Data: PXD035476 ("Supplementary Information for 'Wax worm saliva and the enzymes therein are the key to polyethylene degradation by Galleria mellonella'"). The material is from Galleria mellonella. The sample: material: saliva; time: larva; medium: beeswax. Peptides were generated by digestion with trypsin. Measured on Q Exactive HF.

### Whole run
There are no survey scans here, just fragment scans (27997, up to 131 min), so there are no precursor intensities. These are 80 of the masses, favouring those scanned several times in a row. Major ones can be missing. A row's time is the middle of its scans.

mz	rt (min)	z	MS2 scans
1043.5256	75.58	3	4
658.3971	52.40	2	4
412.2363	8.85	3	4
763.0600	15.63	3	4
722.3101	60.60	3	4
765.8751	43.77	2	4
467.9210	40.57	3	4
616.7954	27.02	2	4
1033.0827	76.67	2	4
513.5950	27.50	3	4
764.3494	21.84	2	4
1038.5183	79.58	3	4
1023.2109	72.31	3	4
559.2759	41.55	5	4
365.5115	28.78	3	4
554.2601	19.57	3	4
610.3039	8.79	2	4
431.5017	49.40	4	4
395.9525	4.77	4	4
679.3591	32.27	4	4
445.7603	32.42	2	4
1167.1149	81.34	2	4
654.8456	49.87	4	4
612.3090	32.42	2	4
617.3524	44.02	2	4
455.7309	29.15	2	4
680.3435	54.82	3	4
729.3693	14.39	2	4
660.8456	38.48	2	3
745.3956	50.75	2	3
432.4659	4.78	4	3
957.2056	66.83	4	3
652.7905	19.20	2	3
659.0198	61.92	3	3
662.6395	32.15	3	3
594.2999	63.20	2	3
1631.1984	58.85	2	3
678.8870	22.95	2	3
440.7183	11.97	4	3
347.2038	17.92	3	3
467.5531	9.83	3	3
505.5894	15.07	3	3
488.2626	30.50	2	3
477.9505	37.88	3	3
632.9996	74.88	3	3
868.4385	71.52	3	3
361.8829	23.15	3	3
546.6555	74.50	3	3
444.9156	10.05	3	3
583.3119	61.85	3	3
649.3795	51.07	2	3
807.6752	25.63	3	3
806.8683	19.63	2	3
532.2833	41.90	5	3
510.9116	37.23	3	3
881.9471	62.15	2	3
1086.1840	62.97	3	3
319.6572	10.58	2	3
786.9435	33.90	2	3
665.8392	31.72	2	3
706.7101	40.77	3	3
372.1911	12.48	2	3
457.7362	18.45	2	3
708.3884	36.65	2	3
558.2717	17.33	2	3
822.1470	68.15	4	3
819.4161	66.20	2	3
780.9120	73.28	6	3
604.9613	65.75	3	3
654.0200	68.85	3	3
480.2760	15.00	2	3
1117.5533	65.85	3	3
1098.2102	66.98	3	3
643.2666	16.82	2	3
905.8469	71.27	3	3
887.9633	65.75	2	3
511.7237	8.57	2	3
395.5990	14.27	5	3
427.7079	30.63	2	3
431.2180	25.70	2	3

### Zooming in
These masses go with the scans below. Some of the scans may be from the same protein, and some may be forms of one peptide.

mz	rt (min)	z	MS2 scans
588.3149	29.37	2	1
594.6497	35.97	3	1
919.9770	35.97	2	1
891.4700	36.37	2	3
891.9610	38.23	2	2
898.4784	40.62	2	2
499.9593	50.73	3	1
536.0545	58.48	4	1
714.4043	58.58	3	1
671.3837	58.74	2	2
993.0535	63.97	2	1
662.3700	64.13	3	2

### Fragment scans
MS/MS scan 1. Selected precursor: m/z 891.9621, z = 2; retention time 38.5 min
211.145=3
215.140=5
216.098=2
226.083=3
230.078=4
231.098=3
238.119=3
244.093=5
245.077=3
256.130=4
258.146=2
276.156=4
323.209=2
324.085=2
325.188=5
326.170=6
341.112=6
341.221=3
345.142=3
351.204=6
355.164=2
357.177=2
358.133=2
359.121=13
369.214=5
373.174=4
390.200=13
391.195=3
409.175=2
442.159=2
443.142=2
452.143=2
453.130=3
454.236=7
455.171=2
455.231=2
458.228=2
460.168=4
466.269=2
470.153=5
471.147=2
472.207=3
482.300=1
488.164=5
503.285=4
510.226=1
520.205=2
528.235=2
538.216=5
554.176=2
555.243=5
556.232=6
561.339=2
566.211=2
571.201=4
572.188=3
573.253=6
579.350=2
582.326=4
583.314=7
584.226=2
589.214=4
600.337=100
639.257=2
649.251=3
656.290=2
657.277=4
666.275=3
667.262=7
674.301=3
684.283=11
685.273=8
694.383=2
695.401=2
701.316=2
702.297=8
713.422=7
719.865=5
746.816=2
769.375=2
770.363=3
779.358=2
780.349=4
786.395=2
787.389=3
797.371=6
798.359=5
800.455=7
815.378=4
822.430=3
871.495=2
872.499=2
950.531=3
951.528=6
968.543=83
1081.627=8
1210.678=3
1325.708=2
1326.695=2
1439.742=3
Best candidate: LTENN[+0.9840]EIPASIPINEK
Est. probability: 98%
From: Scolexin (SCA, A0A3G1T190)
Explained peaks: 600.337 is y5; 968.543 is y9; 359.121 is int(ENN[+0.9840]); 390.200 is y3; 684.283 is b6-H2O; 1081.627 is y10; 685.273 is b6-NH3; 702.297 is b6; 583.314 is y5-NH3; 713.422 is y6; 800.455 is y7; 573.253 is b5; 326.170 is b3-H2O; 341.112 is int(ENN[+0.9840]-H2O); 797.371 is b7-H2O; 556.232 is b5-NH3; 215.140 is b2; 488.164 is int(ENN[+0.9840]E); 325.188 is int(PIN); 798.359 is b7-NH3; 369.214 is int(IPAS); 555.243 is b5-H2O; 244.093 is int(EN); 815.378 is b7; 373.174 is y3-NH3; 582.326 is y5-H2O; 276.156 is y2; 230.078 is int(NN[+0.9840]); 256.130 is int(PAS); 460.168 is int(TENN[+0.9840]); 503.285 is y4; 238.119 is int(PAS-H2O); 472.207 is int(NN[+0.9840]EI); 950.531 is y9-H2O; 226.083 is int(EN-H2O); 1210.678 is y11; 674.301 is a6; 787.389 is a7; 231.098 is int(TE); 211.145 is int(IP); 245.077 is int(N[+0.9840]E); 1439.742 is y13; 345.142 is int(TEN); 579.350 is int(PASIPI); 258.146 is y2-H2O; 1325.708 is y12; 458.228 is b4; 466.269 is int(PASIP); 871.495 is y8; 357.177 is int(INE); 216.098 is int(EN-CO)

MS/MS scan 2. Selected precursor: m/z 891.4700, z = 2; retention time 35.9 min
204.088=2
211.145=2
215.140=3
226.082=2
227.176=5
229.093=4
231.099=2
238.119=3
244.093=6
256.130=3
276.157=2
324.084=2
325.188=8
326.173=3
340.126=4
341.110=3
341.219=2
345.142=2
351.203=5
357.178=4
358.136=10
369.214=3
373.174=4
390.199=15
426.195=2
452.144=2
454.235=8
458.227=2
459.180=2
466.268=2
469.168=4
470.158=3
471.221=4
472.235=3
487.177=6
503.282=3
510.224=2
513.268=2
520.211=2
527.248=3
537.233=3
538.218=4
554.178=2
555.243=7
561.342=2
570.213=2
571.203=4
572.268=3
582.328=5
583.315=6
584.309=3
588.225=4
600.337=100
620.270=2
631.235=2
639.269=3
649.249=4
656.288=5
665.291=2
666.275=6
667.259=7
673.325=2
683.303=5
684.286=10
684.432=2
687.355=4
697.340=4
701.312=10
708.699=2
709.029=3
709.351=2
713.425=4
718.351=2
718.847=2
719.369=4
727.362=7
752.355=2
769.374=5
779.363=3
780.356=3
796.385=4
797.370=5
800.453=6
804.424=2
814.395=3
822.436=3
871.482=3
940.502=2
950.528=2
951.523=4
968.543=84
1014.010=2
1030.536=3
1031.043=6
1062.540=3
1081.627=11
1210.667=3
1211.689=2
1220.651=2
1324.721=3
Relative to scan 1, the neutral mass is about 0.98 Da lighter. Recurring here: scan 1's y4, y5, y6, y7, y8, y9, y10 and y11. Shifted by that mass: that scan's b5 to 572.268, b6 to 701.312, b7 to 814.395, y12 to 1324.721.
Best candidate: LTENNEIPASIPINEK
Est. probability: 99%
From: Scolexin (SCA, A0A3G1T190)
Explained peaks: 600.337 is y5; 968.543 is y9; 390.199 is y3; 1081.627 is y10; 684.286 is b6-NH3; 358.136 is int(ENN); 701.312 is b6; 325.188 is int(PIN); 555.243 is b5-NH3; 583.315 is y5-NH3; 244.093 is int(EN); 487.177 is int(ENNE); 800.453 is y7; 683.303 is b6-H2O; 797.370 is b7-NH3; 582.328 is y5-H2O; 713.425 is y6; 229.093 is int(NN); 951.523 is y9-NH3; 471.221 is int(NNEI); 373.174 is y3-NH3; 357.178 is int(NEI); 796.385 is b7-H2O; 340.126 is int(ENN-H2O); 814.395 is b7; 326.173 is b3-H2O; 215.140 is b2; 369.214 is int(IPAS); 1210.667 is y11; 503.282 is y4; 256.130 is int(PAS); 238.119 is int(PAS-H2O); 1324.721 is y12; 572.268 is b5; 871.482 is y8; 211.145 is int(IP); 345.142 is int(TEN); 226.082 is int(EN-H2O); 458.227 is b4; 950.528 is y9-H2O; 466.268 is int(PASIP); 276.157 is y2; 231.099 is int(TE)

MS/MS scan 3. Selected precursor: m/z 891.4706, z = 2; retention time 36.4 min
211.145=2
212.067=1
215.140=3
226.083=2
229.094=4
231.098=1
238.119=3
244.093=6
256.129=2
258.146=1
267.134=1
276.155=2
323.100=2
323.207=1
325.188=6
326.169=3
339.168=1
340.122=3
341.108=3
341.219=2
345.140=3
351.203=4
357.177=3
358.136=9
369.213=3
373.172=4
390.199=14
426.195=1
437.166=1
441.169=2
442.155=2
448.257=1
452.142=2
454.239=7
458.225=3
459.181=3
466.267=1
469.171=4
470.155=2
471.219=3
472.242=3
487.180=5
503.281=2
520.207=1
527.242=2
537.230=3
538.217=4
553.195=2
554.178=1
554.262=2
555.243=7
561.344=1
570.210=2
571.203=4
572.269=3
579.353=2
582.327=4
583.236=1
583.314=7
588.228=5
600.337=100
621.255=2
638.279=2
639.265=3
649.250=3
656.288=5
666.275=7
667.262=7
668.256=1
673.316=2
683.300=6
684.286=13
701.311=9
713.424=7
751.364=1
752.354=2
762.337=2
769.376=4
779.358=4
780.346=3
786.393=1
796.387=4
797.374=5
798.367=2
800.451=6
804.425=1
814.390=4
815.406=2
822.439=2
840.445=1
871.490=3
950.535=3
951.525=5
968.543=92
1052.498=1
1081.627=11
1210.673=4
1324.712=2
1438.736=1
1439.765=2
Same precursor as scan 2. The peaks in common include scan 2's y5, y6, y7, y8, y9, y10, y11 and y12.
Best candidate: LTENNEIPASIPINEK
Est. probability: 99%
From: Scolexin (SCA, A0A3G1T190)
Explained peaks: 600.337 is y5; 968.543 is y9; 390.199 is y3; 684.286 is b6-NH3; 1081.627 is y10; 701.311 is b6; 358.136 is int(ENN); 555.243 is b5-NH3; 713.424 is y6; 583.314 is y5-NH3; 244.093 is int(EN); 325.188 is int(PIN); 683.300 is b6-H2O; 800.451 is y7; 797.374 is b7-NH3; 487.180 is int(ENNE); 951.525 is y9-NH3; 373.172 is y3-NH3; 582.327 is y5-H2O; 229.094 is int(NN); 1210.673 is y11; 796.387 is b7-H2O; 814.390 is b7; 326.169 is b3-H2O; 369.213 is int(IPAS); 357.177 is int(NEI); 471.219 is int(NNEI); 345.140 is int(TEN); 215.140 is b2; 572.269 is b5; 950.535 is y9-H2O; 238.119 is int(PAS-H2O); 459.181 is int(TENN); 871.490 is y8; 458.225 is b4; 256.129 is int(PAS); 226.083 is int(EN-H2O); 503.281 is y4; 211.145 is int(IP); 1324.712 is y12; 673.316 is a6; 554.262 is b5-H2O; 276.155 is y2; 579.353 is int(PASIPI); 466.267 is int(PASIP); 258.146 is y2-H2O; 231.098 is int(TE); 1052.498 is b10-NH3; 339.168 is int(NEI-H2O)

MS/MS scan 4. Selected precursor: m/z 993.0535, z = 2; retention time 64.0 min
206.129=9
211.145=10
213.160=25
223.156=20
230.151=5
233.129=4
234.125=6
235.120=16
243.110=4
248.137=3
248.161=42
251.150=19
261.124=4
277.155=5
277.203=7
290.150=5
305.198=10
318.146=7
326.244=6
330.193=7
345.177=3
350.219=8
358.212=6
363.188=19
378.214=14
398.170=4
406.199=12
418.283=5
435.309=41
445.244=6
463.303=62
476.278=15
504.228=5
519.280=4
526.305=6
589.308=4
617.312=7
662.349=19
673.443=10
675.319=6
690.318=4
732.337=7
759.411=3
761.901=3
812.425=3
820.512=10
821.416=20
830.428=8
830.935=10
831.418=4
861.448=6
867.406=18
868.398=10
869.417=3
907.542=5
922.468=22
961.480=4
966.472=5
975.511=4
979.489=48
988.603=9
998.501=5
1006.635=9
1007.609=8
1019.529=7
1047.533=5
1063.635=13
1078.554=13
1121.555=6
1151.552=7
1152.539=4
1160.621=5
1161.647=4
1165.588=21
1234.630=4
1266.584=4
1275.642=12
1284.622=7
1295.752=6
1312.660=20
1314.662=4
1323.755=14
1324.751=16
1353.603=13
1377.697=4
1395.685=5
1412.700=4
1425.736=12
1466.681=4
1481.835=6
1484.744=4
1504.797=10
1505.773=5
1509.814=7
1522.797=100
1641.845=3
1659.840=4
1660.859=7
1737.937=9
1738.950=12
Best candidate: LVIHPLFSVGPYWLDTK
Est. probability: 99%
From: Scolexin (SCA, A0A3G1T190)
Explained peaks: 1522.797 is y13; 463.303 is b4; 979.489 is y8; 248.161 is y2; 435.309 is a4; 213.160 is b2; 922.468 is y7; 1165.588 is y10; 1312.660 is y11; 223.156 is int(IH-CO); 251.150 is int(IH); 662.349 is y5; 363.188 is y3; 1324.751 is b12 13C; 235.120 is int(HP); 1323.755 is b12; 1063.635 is b10; 1078.554 is y9; 1425.736 is y12; 1738.950 is b15 13C; 211.145 is int(PL); 820.512 is b7; 830.935 is y14++ 13C; 1504.797 is y13-H2O; 673.443 is b6; 988.603 is b9-H2O; 1737.937 is b15; 830.428 is y14++; 350.219 is int(VIH); 1509.814 is b13; 318.146 is int(GPY); 326.244 is b3; 358.212 is int(PLF); 1295.752 is a12; 675.319 is int(PYWLD); 1481.835 is a13; 445.244 is int(PLFS); 1505.773 is y13-NH3; 907.542 is b8; 504.228 is int(GPYW); 230.151 is y2-H2O; 961.480 is y8-H2O; 233.129 is int(PY-CO); 1659.840 is y14; 261.124 is int(PY); 761.901 is y13++; 1641.845 is y14-H2O; 345.177 is y3-H2O

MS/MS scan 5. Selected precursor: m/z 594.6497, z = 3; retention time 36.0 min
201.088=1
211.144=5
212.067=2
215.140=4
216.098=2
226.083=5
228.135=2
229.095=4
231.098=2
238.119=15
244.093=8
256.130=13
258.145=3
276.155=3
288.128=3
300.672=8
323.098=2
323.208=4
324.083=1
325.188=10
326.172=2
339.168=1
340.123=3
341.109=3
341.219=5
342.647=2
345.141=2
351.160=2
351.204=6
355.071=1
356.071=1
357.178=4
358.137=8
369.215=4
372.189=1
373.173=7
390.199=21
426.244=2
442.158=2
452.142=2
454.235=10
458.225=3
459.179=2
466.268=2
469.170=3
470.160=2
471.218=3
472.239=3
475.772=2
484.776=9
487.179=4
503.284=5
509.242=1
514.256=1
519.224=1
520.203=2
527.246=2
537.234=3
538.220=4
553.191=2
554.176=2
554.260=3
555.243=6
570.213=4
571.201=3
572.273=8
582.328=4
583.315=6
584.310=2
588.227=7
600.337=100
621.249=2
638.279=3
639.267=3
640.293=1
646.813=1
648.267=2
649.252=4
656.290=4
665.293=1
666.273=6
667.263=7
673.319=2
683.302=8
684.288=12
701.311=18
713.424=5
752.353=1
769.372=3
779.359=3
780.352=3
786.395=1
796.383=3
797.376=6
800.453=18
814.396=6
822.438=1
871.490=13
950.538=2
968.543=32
Same neutral mass as scan 3, at another charge and at about the same time. The peaks in common include scan 3's y2, y3, y4, y5, y6, y7, y8 and y9.
Best candidate: LTENNEIPASIPINEK
Est. probability: 99%
From: Scolexin (SCA, A0A3G1T190)
Explained peaks: 600.337 is y5; 968.543 is y9; 390.199 is y3; 800.453 is y7; 701.311 is b6; 238.119 is int(PAS-H2O); 256.130 is int(PAS); 871.490 is y8; 684.288 is b6-NH3; 325.188 is int(PIN); 484.776 is y9++; 358.137 is int(ENN); 244.093 is int(EN); 300.672 is y5++; 572.273 is b5; 683.302 is b6-H2O; 373.173 is y3-NH3; 583.315 is y5-NH3; 797.376 is b7-NH3; 555.243 is b5-NH3; 814.396 is b7; 713.424 is y6; 503.284 is y4; 211.144 is int(IP); 226.083 is int(EN-H2O); 582.328 is y5-H2O; 487.179 is int(ENNE); 229.095 is int(NN); 369.215 is int(IPAS); 357.178 is int(NEI); 215.140 is b2; 471.218 is int(NNEI); 276.155 is y2; 258.145 is y2-H2O; 340.123 is int(ENN-H2O); 796.383 is b7-H2O; 458.225 is b4; 554.260 is b5-H2O; 950.538 is y9-H2O; 673.319 is a6; 475.772 is y9-H2O++; 231.098 is int(TE); 216.098 is int(EN-CO); 466.268 is int(PASIP); 345.141 is int(TEN); 326.172 is b3-H2O; 228.135 is int(IN); 339.168 is int(NEI-H2O); 786.395 is a7; 372.189 is y3-H2O

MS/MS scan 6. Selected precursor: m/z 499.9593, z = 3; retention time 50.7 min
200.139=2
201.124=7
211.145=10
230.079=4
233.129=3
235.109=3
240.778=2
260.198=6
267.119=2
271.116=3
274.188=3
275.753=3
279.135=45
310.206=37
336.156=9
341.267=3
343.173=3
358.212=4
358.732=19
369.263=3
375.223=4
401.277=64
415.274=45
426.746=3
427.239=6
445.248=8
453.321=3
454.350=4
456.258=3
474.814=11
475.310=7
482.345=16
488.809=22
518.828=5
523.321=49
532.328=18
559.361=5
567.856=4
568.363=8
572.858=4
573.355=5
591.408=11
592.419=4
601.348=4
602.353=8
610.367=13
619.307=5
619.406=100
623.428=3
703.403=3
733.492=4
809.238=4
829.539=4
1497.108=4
Best candidate: RLVIHPLFSVGPY
Est. probability: 99%
From: Scolexin (SCA, A0A3G1T190)
Explained peaks: 619.406 is b5; 523.321 is b9-H2O++; 279.135 is y2; 415.274 is b7++; 310.206 is b5++; 488.809 is b8++; 358.732 is b6++; 532.328 is b9++; 482.345 is b4; 610.367 is b11++; 591.408 is a5; 211.145 is int(PL); 336.156 is y3; 445.248 is int(PLFS); 573.355 is b10-H2O++ 13C; 829.539 is b7; 454.350 is a4; 572.858 is b10-H2O++; 358.212 is int(PLF); 369.263 is b3; 235.109 is int(FS); 341.267 is a3

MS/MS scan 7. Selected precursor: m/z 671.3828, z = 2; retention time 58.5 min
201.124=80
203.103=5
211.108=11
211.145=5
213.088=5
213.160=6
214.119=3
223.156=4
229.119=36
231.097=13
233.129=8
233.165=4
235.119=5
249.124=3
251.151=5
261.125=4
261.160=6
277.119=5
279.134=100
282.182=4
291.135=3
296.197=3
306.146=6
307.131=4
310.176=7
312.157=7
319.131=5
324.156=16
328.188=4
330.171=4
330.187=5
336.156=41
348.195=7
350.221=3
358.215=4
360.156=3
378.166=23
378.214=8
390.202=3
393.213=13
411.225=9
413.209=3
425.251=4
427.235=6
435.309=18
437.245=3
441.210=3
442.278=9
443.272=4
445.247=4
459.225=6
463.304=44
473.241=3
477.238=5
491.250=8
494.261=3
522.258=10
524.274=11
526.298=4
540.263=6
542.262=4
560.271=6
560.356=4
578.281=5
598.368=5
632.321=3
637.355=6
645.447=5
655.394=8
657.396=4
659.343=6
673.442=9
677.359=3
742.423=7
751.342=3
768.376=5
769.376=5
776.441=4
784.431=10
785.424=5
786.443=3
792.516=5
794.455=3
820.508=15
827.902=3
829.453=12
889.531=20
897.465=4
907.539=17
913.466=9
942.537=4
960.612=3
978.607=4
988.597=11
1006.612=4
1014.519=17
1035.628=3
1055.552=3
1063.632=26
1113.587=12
Relative to scan 6, this peptide measures about 156.11 Da lighter. Recurring here: scan 6's y2 and y3. Moved by the same mass: that scan's b3 to 213.160 (b2 here), b5 to 463.304 (b4 here), b7 to 673.442 (b6 here).
Best candidate: LVIHPLFSVGPY
Est. probability: 99%
From: Scolexin (SCA, A0A3G1T190)
Explained peaks: 279.134 is y2; 463.304 is b4; 336.156 is y3; 1063.632 is b10; 889.531 is b8-H2O; 435.309 is a4; 907.539 is b8; 820.508 is b7; 988.597 is b9-H2O; 522.258 is y5; 673.442 is b6; 348.195 is int(LFS); 213.160 is b2; 792.516 is a7; 645.447 is a6; 358.215 is int(PLF); 261.125 is y2-H2O; 560.356 is b5; 1006.612 is b9; 445.247 is int(PLFS); 350.221 is int(VIH)

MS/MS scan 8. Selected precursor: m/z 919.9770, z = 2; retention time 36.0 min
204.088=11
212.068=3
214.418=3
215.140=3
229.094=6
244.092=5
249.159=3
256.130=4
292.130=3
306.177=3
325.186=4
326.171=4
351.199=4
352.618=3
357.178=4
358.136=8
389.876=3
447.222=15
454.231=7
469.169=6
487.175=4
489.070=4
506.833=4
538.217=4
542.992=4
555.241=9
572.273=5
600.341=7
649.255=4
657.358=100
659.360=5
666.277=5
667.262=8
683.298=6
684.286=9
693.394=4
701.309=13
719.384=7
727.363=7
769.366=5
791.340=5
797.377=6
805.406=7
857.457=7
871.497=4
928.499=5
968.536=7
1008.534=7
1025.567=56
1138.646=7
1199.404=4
Relative to scan 5, this peptide measures about 57.01 Da heavier. Recurring here: scan 5's b2, b5 and b6. Moved by the same mass: that scan's y3 to 447.222, y5 to 657.358, y7 to 857.457, y8 to 928.499, y9 to 1025.567.
Best candidate: LTENNEIPASIPINE[+57.0215]K
Est. probability: 65%
Could also be: LTENNEIPASIPINEK[+57.0215] [5%]; anything else [30%]
From: Scolexin (SCA, A0A3G1T190), if the peptide is right
Explained peaks (best match): 657.358 is y5; 1025.567 is y9; 447.222 is y3; 701.309 is b6; 684.286 is b6-NH3; 555.241 is b5-NH3; 358.136 is int(ENN); 1138.646 is y10; 1008.534 is y9-NH3; 454.231 is int(NEIP); 857.457 is y7; 683.298 is b6-H2O; 797.377 is b7-NH3; 229.094 is int(NN); 244.092 is int(EN); 572.273 is b5; 928.499 is y8; 326.171 is b3-H2O; 325.186 is int(PIN); 357.178 is int(NEI); 256.130 is int(PAS); 215.140 is b2

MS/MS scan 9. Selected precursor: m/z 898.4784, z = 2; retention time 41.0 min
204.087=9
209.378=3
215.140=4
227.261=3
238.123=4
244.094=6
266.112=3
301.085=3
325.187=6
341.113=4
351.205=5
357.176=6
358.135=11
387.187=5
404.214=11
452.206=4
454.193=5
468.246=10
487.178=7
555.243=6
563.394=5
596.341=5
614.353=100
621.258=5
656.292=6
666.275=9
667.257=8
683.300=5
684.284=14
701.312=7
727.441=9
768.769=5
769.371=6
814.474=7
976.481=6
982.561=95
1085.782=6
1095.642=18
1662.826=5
Best candidate: LTENNEIPASIPINE[+14.0157]K
Est. probability: 40%
Could also be: anything else [60%]
From: Scolexin (SCA, A0A3G1T190), if the peptide is right
Explained peaks: 614.353 is y5; 982.561 is y9; 1095.642 is y10; 684.284 is b6-NH3; 358.135 is int(ENN); 404.214 is y3; 468.246 is int(PINE[+14.0157]); 727.441 is y6; 701.312 is b6; 487.178 is int(ENNE); 814.474 is y7; 325.187 is int(PIN); 555.243 is b5-NH3; 357.176 is int(NEI); 244.094 is int(EN); 596.341 is y5-H2O; 683.300 is b6-H2O; 387.187 is y3-NH3; 215.140 is b2

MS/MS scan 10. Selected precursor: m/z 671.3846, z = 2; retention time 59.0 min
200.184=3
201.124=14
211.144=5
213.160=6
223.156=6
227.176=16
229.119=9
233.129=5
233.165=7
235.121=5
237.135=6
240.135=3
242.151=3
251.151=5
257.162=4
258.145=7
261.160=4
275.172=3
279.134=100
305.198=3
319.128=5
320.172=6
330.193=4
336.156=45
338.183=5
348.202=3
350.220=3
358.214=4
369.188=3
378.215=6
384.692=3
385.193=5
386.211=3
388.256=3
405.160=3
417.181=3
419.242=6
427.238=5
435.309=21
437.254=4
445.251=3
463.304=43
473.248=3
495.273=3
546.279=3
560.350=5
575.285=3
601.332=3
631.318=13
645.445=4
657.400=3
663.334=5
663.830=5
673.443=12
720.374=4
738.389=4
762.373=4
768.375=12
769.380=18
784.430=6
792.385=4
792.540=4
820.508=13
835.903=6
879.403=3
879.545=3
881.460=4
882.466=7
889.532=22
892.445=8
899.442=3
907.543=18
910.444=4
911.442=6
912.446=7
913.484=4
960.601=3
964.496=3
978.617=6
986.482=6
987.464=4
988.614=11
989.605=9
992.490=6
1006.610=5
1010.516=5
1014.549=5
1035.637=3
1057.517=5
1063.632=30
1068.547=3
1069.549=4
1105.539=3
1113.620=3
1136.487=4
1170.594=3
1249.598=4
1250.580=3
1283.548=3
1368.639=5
The same precursor as scan 7. Recurring here: scan 7's b4, b6, b7, b8, b9, b10, y2 and y3.
Best candidate: LVIHPLFSVGPY
Est. probability: 99%
From: Scolexin (SCA, A0A3G1T190)
Explained peaks: 279.134 is y2; 336.156 is y3; 463.304 is b4; 1063.632 is b10; 889.532 is b8-H2O; 435.309 is a4; 907.543 is b8; 820.508 is b7; 673.443 is b6; 233.165 is int(LF-CO); 213.160 is b2; 223.156 is int(IH-CO); 978.617 is a9; 251.151 is int(IH); 235.121 is int(HP); 1006.610 is b9; 211.144 is int(PL); 645.445 is a6; 261.160 is int(LF); 358.214 is int(PLF); 879.545 is a8; 348.202 is int(IHP); 1035.637 is a10; 495.273 is int(HPLF); 601.332 is int(PLFSVG); 350.220 is int(VIH)

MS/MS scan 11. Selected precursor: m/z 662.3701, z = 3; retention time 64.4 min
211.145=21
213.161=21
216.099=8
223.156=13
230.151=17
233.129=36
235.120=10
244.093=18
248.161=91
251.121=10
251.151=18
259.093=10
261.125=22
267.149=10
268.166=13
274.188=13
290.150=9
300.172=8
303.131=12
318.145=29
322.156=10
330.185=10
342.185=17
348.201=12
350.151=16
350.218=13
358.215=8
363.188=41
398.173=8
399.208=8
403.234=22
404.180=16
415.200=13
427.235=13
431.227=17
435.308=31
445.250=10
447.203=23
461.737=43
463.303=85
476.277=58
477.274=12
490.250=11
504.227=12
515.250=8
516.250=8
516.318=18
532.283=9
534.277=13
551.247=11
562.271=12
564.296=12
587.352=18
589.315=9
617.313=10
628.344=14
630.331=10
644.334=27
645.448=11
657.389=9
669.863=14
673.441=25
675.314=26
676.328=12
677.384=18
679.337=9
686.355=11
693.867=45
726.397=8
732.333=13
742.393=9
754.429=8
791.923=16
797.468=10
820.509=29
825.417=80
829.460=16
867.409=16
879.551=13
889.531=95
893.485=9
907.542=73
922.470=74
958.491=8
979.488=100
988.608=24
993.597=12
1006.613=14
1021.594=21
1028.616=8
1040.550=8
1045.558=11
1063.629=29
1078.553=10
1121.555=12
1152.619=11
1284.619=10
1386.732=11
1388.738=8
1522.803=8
The same neutral mass as scan 4, in a different charge state and at about the same time. Shared peaks include scan 4's b8, b10, y2, y3, y7, y8, y9 and y13.
Best candidate: LVIHPLFSVGPYWLDTK
Est. probability: 99%
From: Scolexin (SCA, A0A3G1T190)
Explained peaks: 979.488 is y8; 889.531 is b8-H2O; 248.161 is y2; 463.303 is b4; 825.417 is y6; 922.470 is y7; 907.542 is b8; 476.277 is y4; 461.737 is y7++; 363.188 is y3; 233.129 is int(PY-CO); 435.308 is a4; 1063.629 is b10; 318.145 is int(GPY); 820.509 is b7; 675.314 is int(PYWLD); 673.441 is b6; 988.608 is b9-H2O; 447.203 is int(PYW); 261.125 is int(PY); 213.161 is b2; 211.145 is int(PL); 251.151 is int(IH); 230.151 is y2-H2O; 350.151 is int(YW); 1006.613 is b9; 350.218 is int(VIH); 879.551 is a8; 415.200 is int(WLD); 223.156 is int(IH-CO); 504.227 is int(GPYW); 348.201 is int(IHP); 490.250 is y8++; 645.448 is a6; 1078.553 is y9; 235.120 is int(HP); 322.156 is int(YW-CO); 516.250 is int(WLDT); 1522.803 is y13; 358.215 is int(PLF); 300.172 is int(WL)

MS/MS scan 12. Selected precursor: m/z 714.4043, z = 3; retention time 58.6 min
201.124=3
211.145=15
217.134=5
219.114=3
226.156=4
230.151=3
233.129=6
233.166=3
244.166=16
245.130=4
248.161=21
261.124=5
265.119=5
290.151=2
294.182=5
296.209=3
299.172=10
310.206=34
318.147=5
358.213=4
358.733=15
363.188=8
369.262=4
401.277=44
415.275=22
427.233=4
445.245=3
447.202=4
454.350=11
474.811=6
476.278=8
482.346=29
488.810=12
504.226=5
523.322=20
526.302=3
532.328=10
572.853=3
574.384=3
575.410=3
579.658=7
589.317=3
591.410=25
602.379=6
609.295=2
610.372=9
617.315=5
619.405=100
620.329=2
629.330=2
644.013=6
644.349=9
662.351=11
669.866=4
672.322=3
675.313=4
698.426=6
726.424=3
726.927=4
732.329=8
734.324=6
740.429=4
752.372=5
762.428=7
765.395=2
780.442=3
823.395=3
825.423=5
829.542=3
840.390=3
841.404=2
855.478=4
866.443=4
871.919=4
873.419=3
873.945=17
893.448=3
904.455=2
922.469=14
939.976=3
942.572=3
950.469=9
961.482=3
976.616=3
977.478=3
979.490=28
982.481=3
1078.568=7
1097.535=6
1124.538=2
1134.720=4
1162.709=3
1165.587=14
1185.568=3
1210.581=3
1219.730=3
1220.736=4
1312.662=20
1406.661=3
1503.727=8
Relative to scan 4, the neutral mass is about 156.10 Da heavier. Shared peaks include that scan's y2, y3, y5, y7, y8, y9, y10 and y11. Moved by the same mass: that scan's b2 to 369.262 (b3 here), b3 to 482.346 (b4 here), b4 to 619.405 (b5 here), b6 to 829.542 (b7 here), b7 to 976.616 (b8 here).
Best candidate: RLVIHPLFSVGPYWLDTK
Est. probability: 99%
From: Scolexin (SCA, A0A3G1T190)
Explained peaks: 619.405 is b5; 310.206 is b5++; 482.346 is b4; 979.490 is y8; 591.410 is a5; 415.275 is b7++; 248.161 is y2; 1312.662 is y11; 523.322 is b9-H2O++; 358.733 is b6++; 211.145 is int(PL); 922.469 is y7; 1165.587 is y10; 488.810 is b8++; 662.351 is y5; 454.350 is a4; 532.328 is b9++; 644.349 is y5-H2O; 610.372 is b11++; 476.278 is y4; 363.188 is y3; 1078.568 is y9; 602.379 is b5-NH3; 233.129 is int(PY-CO); 261.124 is int(PY); 825.423 is y6; 318.147 is int(GPY); 504.226 is int(GPYW); 369.262 is b3; 740.429 is b13++; 675.313 is int(PYWLD); 358.213 is int(PLF); 447.202 is int(PYW); 1134.720 is a10; 1220.736 is b11 13C; 829.542 is b7; 445.245 is int(PLFS); 572.853 is b10-H2O++; 230.151 is y2-H2O; 961.482 is y8-H2O; 1219.730 is b11; 1162.709 is b10; 976.616 is b8; 233.166 is b4-NH3++; 904.455 is y7-H2O

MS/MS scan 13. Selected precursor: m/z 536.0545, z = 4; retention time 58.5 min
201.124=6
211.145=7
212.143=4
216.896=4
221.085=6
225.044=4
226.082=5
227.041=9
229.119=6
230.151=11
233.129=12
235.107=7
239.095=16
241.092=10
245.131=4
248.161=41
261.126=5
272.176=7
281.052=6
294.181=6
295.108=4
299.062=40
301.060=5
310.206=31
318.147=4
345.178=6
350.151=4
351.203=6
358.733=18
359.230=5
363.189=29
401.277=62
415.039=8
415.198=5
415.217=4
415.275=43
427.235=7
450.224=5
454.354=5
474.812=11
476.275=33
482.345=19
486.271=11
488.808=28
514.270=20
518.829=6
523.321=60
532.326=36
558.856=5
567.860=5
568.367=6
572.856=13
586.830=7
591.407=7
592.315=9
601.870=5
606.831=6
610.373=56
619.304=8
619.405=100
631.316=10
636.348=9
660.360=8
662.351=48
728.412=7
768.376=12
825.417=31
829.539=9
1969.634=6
The same neutral mass as scan 12, in a different charge state and at about the same time. Recurring here: scan 12's b8++, b9++, b11++, y2, y3, y4, y5 and y6.
Best candidate: RLVIHPLFSVGPYWLDTK
Est. probability: 99%
From: Scolexin (SCA, A0A3G1T190)
Explained peaks: 619.405 is b5; 523.321 is b9-H2O++; 610.373 is b11++; 662.351 is y5; 415.275 is b7++; 248.161 is y2; 532.326 is b9++; 476.275 is y4; 825.417 is y6; 310.206 is b5++; 363.189 is y3; 488.808 is b8++; 482.345 is b4; 358.733 is b6++; 572.856 is b10-H2O++; 233.129 is int(PY-CO); 230.151 is y2-H2O; 829.539 is b7; 211.145 is int(PL); 235.107 is int(FS); 591.407 is a5; 229.119 is int(LD); 345.178 is y3-H2O; 201.124 is int(LD-CO); 454.354 is a4; 415.198 is int(WLD); 261.126 is int(PY); 350.151 is int(YW); 318.147 is int(GPY)

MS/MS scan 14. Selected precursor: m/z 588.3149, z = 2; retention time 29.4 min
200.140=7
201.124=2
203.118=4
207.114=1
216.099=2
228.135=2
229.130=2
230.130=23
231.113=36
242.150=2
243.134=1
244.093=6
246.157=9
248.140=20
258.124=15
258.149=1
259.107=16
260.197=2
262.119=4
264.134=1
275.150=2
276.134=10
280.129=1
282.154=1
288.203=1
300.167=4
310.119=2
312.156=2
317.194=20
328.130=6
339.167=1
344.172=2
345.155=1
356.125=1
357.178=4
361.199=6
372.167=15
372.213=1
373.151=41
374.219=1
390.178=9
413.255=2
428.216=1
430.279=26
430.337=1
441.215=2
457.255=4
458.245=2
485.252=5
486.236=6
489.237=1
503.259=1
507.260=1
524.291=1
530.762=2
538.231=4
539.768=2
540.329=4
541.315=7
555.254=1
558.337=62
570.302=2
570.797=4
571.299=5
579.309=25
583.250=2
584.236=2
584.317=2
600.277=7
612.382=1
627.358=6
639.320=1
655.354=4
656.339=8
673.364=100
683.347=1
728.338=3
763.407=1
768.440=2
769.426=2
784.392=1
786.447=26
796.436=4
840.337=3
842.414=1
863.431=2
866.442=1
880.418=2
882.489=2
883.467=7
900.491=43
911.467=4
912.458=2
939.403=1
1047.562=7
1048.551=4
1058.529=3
Best candidate: QFNLN[+0.9840]QIAAR
Est. probability: 99%
From: Scolexin (SCA, A0A3G1T190)
Explained peaks: 673.364 is y6; 558.337 is y5; 900.491 is y8; 373.151 is b3-NH3; 786.447 is y7; 430.279 is y4; 579.309 is parent-H2O++; 248.140 is a2; 317.194 is y3; 259.107 is b2-NH3; 372.167 is b3-H2O; 258.124 is b2-H2O; 276.134 is b2; 390.178 is b3; 246.157 is y2; 656.339 is y6-NH3; 600.277 is b5-H2O; 1047.562 is y9; 541.315 is y5-NH3; 200.140 is int(NL-CO); 883.467 is y8-NH3; 486.236 is b4-NH3; 244.093 is int(N[+0.9840]Q); 485.252 is b4-H2O; 357.178 is int(LN[+0.9840]Q); 300.167 is y3-NH3; 262.119 is int(FN); 728.338 is b6-H2O; 229.130 is y2-NH3; 912.458 is b8-H2O; 228.135 is int(NL); 769.426 is y7-NH3; 216.099 is int(N[+0.9840]Q-CO); 242.150 is int(QI); 413.255 is y4-NH3; 503.259 is b4; 842.414 is b7-NH3; 428.216 is int(N[+0.9840]QIA)

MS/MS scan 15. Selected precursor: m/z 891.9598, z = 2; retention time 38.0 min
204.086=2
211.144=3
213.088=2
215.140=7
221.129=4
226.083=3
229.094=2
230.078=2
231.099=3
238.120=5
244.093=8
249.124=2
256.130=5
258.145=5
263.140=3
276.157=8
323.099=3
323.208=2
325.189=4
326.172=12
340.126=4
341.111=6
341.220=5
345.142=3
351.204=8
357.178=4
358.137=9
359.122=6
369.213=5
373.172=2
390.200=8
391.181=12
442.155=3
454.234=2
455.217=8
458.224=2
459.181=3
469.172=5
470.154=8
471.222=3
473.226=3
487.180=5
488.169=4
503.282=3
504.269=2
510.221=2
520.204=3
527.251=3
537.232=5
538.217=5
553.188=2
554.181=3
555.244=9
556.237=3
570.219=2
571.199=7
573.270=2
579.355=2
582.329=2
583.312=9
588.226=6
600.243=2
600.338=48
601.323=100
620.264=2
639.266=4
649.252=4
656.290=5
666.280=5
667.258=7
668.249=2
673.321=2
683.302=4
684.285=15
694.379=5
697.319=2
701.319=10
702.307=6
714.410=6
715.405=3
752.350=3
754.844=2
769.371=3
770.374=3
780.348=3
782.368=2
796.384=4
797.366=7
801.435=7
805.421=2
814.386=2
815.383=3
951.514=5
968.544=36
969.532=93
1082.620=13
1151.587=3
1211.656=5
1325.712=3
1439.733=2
The same precursor as scan 1. A modification may sit on another residue here, which would move the fragments between the two sites. The peaks in common include scan 1's b2, b4, y2, y12 and y13.
Best candidate: LTENNEIPASIPIN[+0.9840]EK
Est. probability: 65%
Could also be: anything else [35%]
From: Scolexin (SCA, A0A3G1T190), if the peptide is right
Explained peaks: 601.323 is y5; 969.532 is y9; 684.285 is b6-NH3; 1082.620 is y10; 326.172 is b3-H2O; 391.181 is y3; 701.319 is b6; 583.312 is y5-H2O; 555.244 is b5-NH3; 358.137 is int(ENN); 276.157 is y2; 244.093 is int(EN); 455.217 is int(PIN[+0.9840]E); 215.140 is b2; 801.435 is y7; 797.366 is b7-NH3; 714.410 is y6; 487.180 is int(ENNE); 238.120 is int(PAS-H2O); 256.130 is int(PAS); 369.213 is int(IPAS); 258.145 is y2-H2O; 1211.656 is y11; 951.514 is y9-H2O; 796.384 is b7-H2O; 357.178 is int(NEI); 683.302 is b6-H2O; 340.126 is int(ENN-H2O); 471.222 is int(NNEI); 1325.712 is y12; 226.083 is int(EN-H2O); 231.099 is int(TE); 211.144 is int(IP); 345.142 is int(TEN); 1439.733 is y13; 504.269 is y4; 458.224 is b4; 814.386 is b7; 229.094 is int(NN); 579.355 is int(PASIPI); 373.172 is y3-H2O; 454.234 is int(NEIP); 673.321 is a6; 213.088 is int(TE-H2O)

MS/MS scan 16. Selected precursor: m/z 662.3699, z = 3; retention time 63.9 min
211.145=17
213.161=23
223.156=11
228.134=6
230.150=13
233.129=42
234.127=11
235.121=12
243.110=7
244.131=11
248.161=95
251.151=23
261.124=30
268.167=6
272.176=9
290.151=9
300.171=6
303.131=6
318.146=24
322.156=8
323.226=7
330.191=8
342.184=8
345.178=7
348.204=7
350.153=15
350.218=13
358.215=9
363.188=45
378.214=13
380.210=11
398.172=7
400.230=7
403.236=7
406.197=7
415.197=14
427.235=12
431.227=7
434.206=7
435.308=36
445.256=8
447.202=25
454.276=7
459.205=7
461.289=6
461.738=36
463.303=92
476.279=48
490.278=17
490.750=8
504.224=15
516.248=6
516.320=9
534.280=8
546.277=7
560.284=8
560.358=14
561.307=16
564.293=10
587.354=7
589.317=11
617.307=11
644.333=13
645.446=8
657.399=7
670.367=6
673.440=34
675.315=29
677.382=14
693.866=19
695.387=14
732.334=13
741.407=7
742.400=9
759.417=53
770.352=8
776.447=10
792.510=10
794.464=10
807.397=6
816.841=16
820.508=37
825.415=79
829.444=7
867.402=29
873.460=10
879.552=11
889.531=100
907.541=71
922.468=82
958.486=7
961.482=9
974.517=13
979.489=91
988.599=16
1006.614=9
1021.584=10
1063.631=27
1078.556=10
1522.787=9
The same precursor as scan 11. Recurring here: scan 11's y2, y3, y6, y7, y7++, y8, y9 and y13.
Best candidate: LVIHPLFSVGPYWLDTK
Est. probability: 99%
From: Scolexin (SCA, A0A3G1T190)
Explained peaks: 889.531 is b8-H2O; 248.161 is y2; 463.303 is b4; 979.489 is y8; 922.468 is y7; 825.415 is y6; 907.541 is b8; 363.188 is y3; 233.129 is int(PY-CO); 820.508 is b7; 461.738 is y7++; 435.308 is a4; 673.440 is b6; 261.124 is int(PY); 675.315 is int(PYWLD); 1063.631 is b10; 447.202 is int(PYW); 318.146 is int(GPY); 213.161 is b2; 251.151 is int(IH); 211.145 is int(PL); 988.599 is b9-H2O; 350.153 is int(YW); 504.224 is int(GPYW); 415.197 is int(WLD); 560.358 is b5; 230.150 is y2-H2O; 350.218 is int(VIH); 235.121 is int(HP); 879.552 is a8; 223.156 is int(IH-CO); 244.131 is int(SVG); 1078.556 is y9; 792.510 is a7; 961.482 is y8-H2O; 272.176 is int(WL-CO); 1006.614 is b9; 1522.787 is y13; 358.215 is int(PLF); 645.446 is a6; 560.284 is int(PYWL); 322.156 is int(YW-CO); 454.276 is b8++; 345.178 is y3-H2O; 348.204 is int(IHP); 807.397 is y6-H2O; 300.171 is int(WL); 516.248 is int(WLDT); 461.289 is int(IHPL)
Further peaks fit a co-eluting peptide: AGVSGVYNFLTNPTAPFAR [z=3] - 228.134 is b3; 490.278 is y4; 759.417 is y7; 873.460 is y8

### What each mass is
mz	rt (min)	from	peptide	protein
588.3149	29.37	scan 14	QFNLN[+0.9840]QIAAR	SCA
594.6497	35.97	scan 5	LTENNEIPASIPINEK	SCA
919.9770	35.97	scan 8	LTENNEIPASIPINE[+57.0215]K (uncertain)	SCA, if the peptide is right
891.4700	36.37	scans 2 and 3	LTENNEIPASIPINEK	SCA
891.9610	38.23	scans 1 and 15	LTENN[+0.9840]EIPASIPINEK	SCA
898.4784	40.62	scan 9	LTENNEIPASIPINE[+14.0157]K (only a guess)	SCA, if the peptide is right
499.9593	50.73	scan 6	RLVIHPLFSVGPY	SCA
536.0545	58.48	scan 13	RLVIHPLFSVGPYWLDTK	SCA
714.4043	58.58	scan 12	RLVIHPLFSVGPYWLDTK	SCA
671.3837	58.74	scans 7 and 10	LVIHPLFSVGPY	SCA
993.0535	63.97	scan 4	LVIHPLFSVGPYWLDTK	SCA
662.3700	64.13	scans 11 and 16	LVIHPLFSVGPYWLDTK	SCA

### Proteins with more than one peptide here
- Scans 1, 2, 3, 4, 5, 6, 7, 10, 11, 12, 13, 14 and 16: 6 peptides of Scolexin (SCA, A0A3G1T190). These scans cover residues 47-62 and 117-144 of its 288 residues. Scans 8, 9 and 15 may belong here too.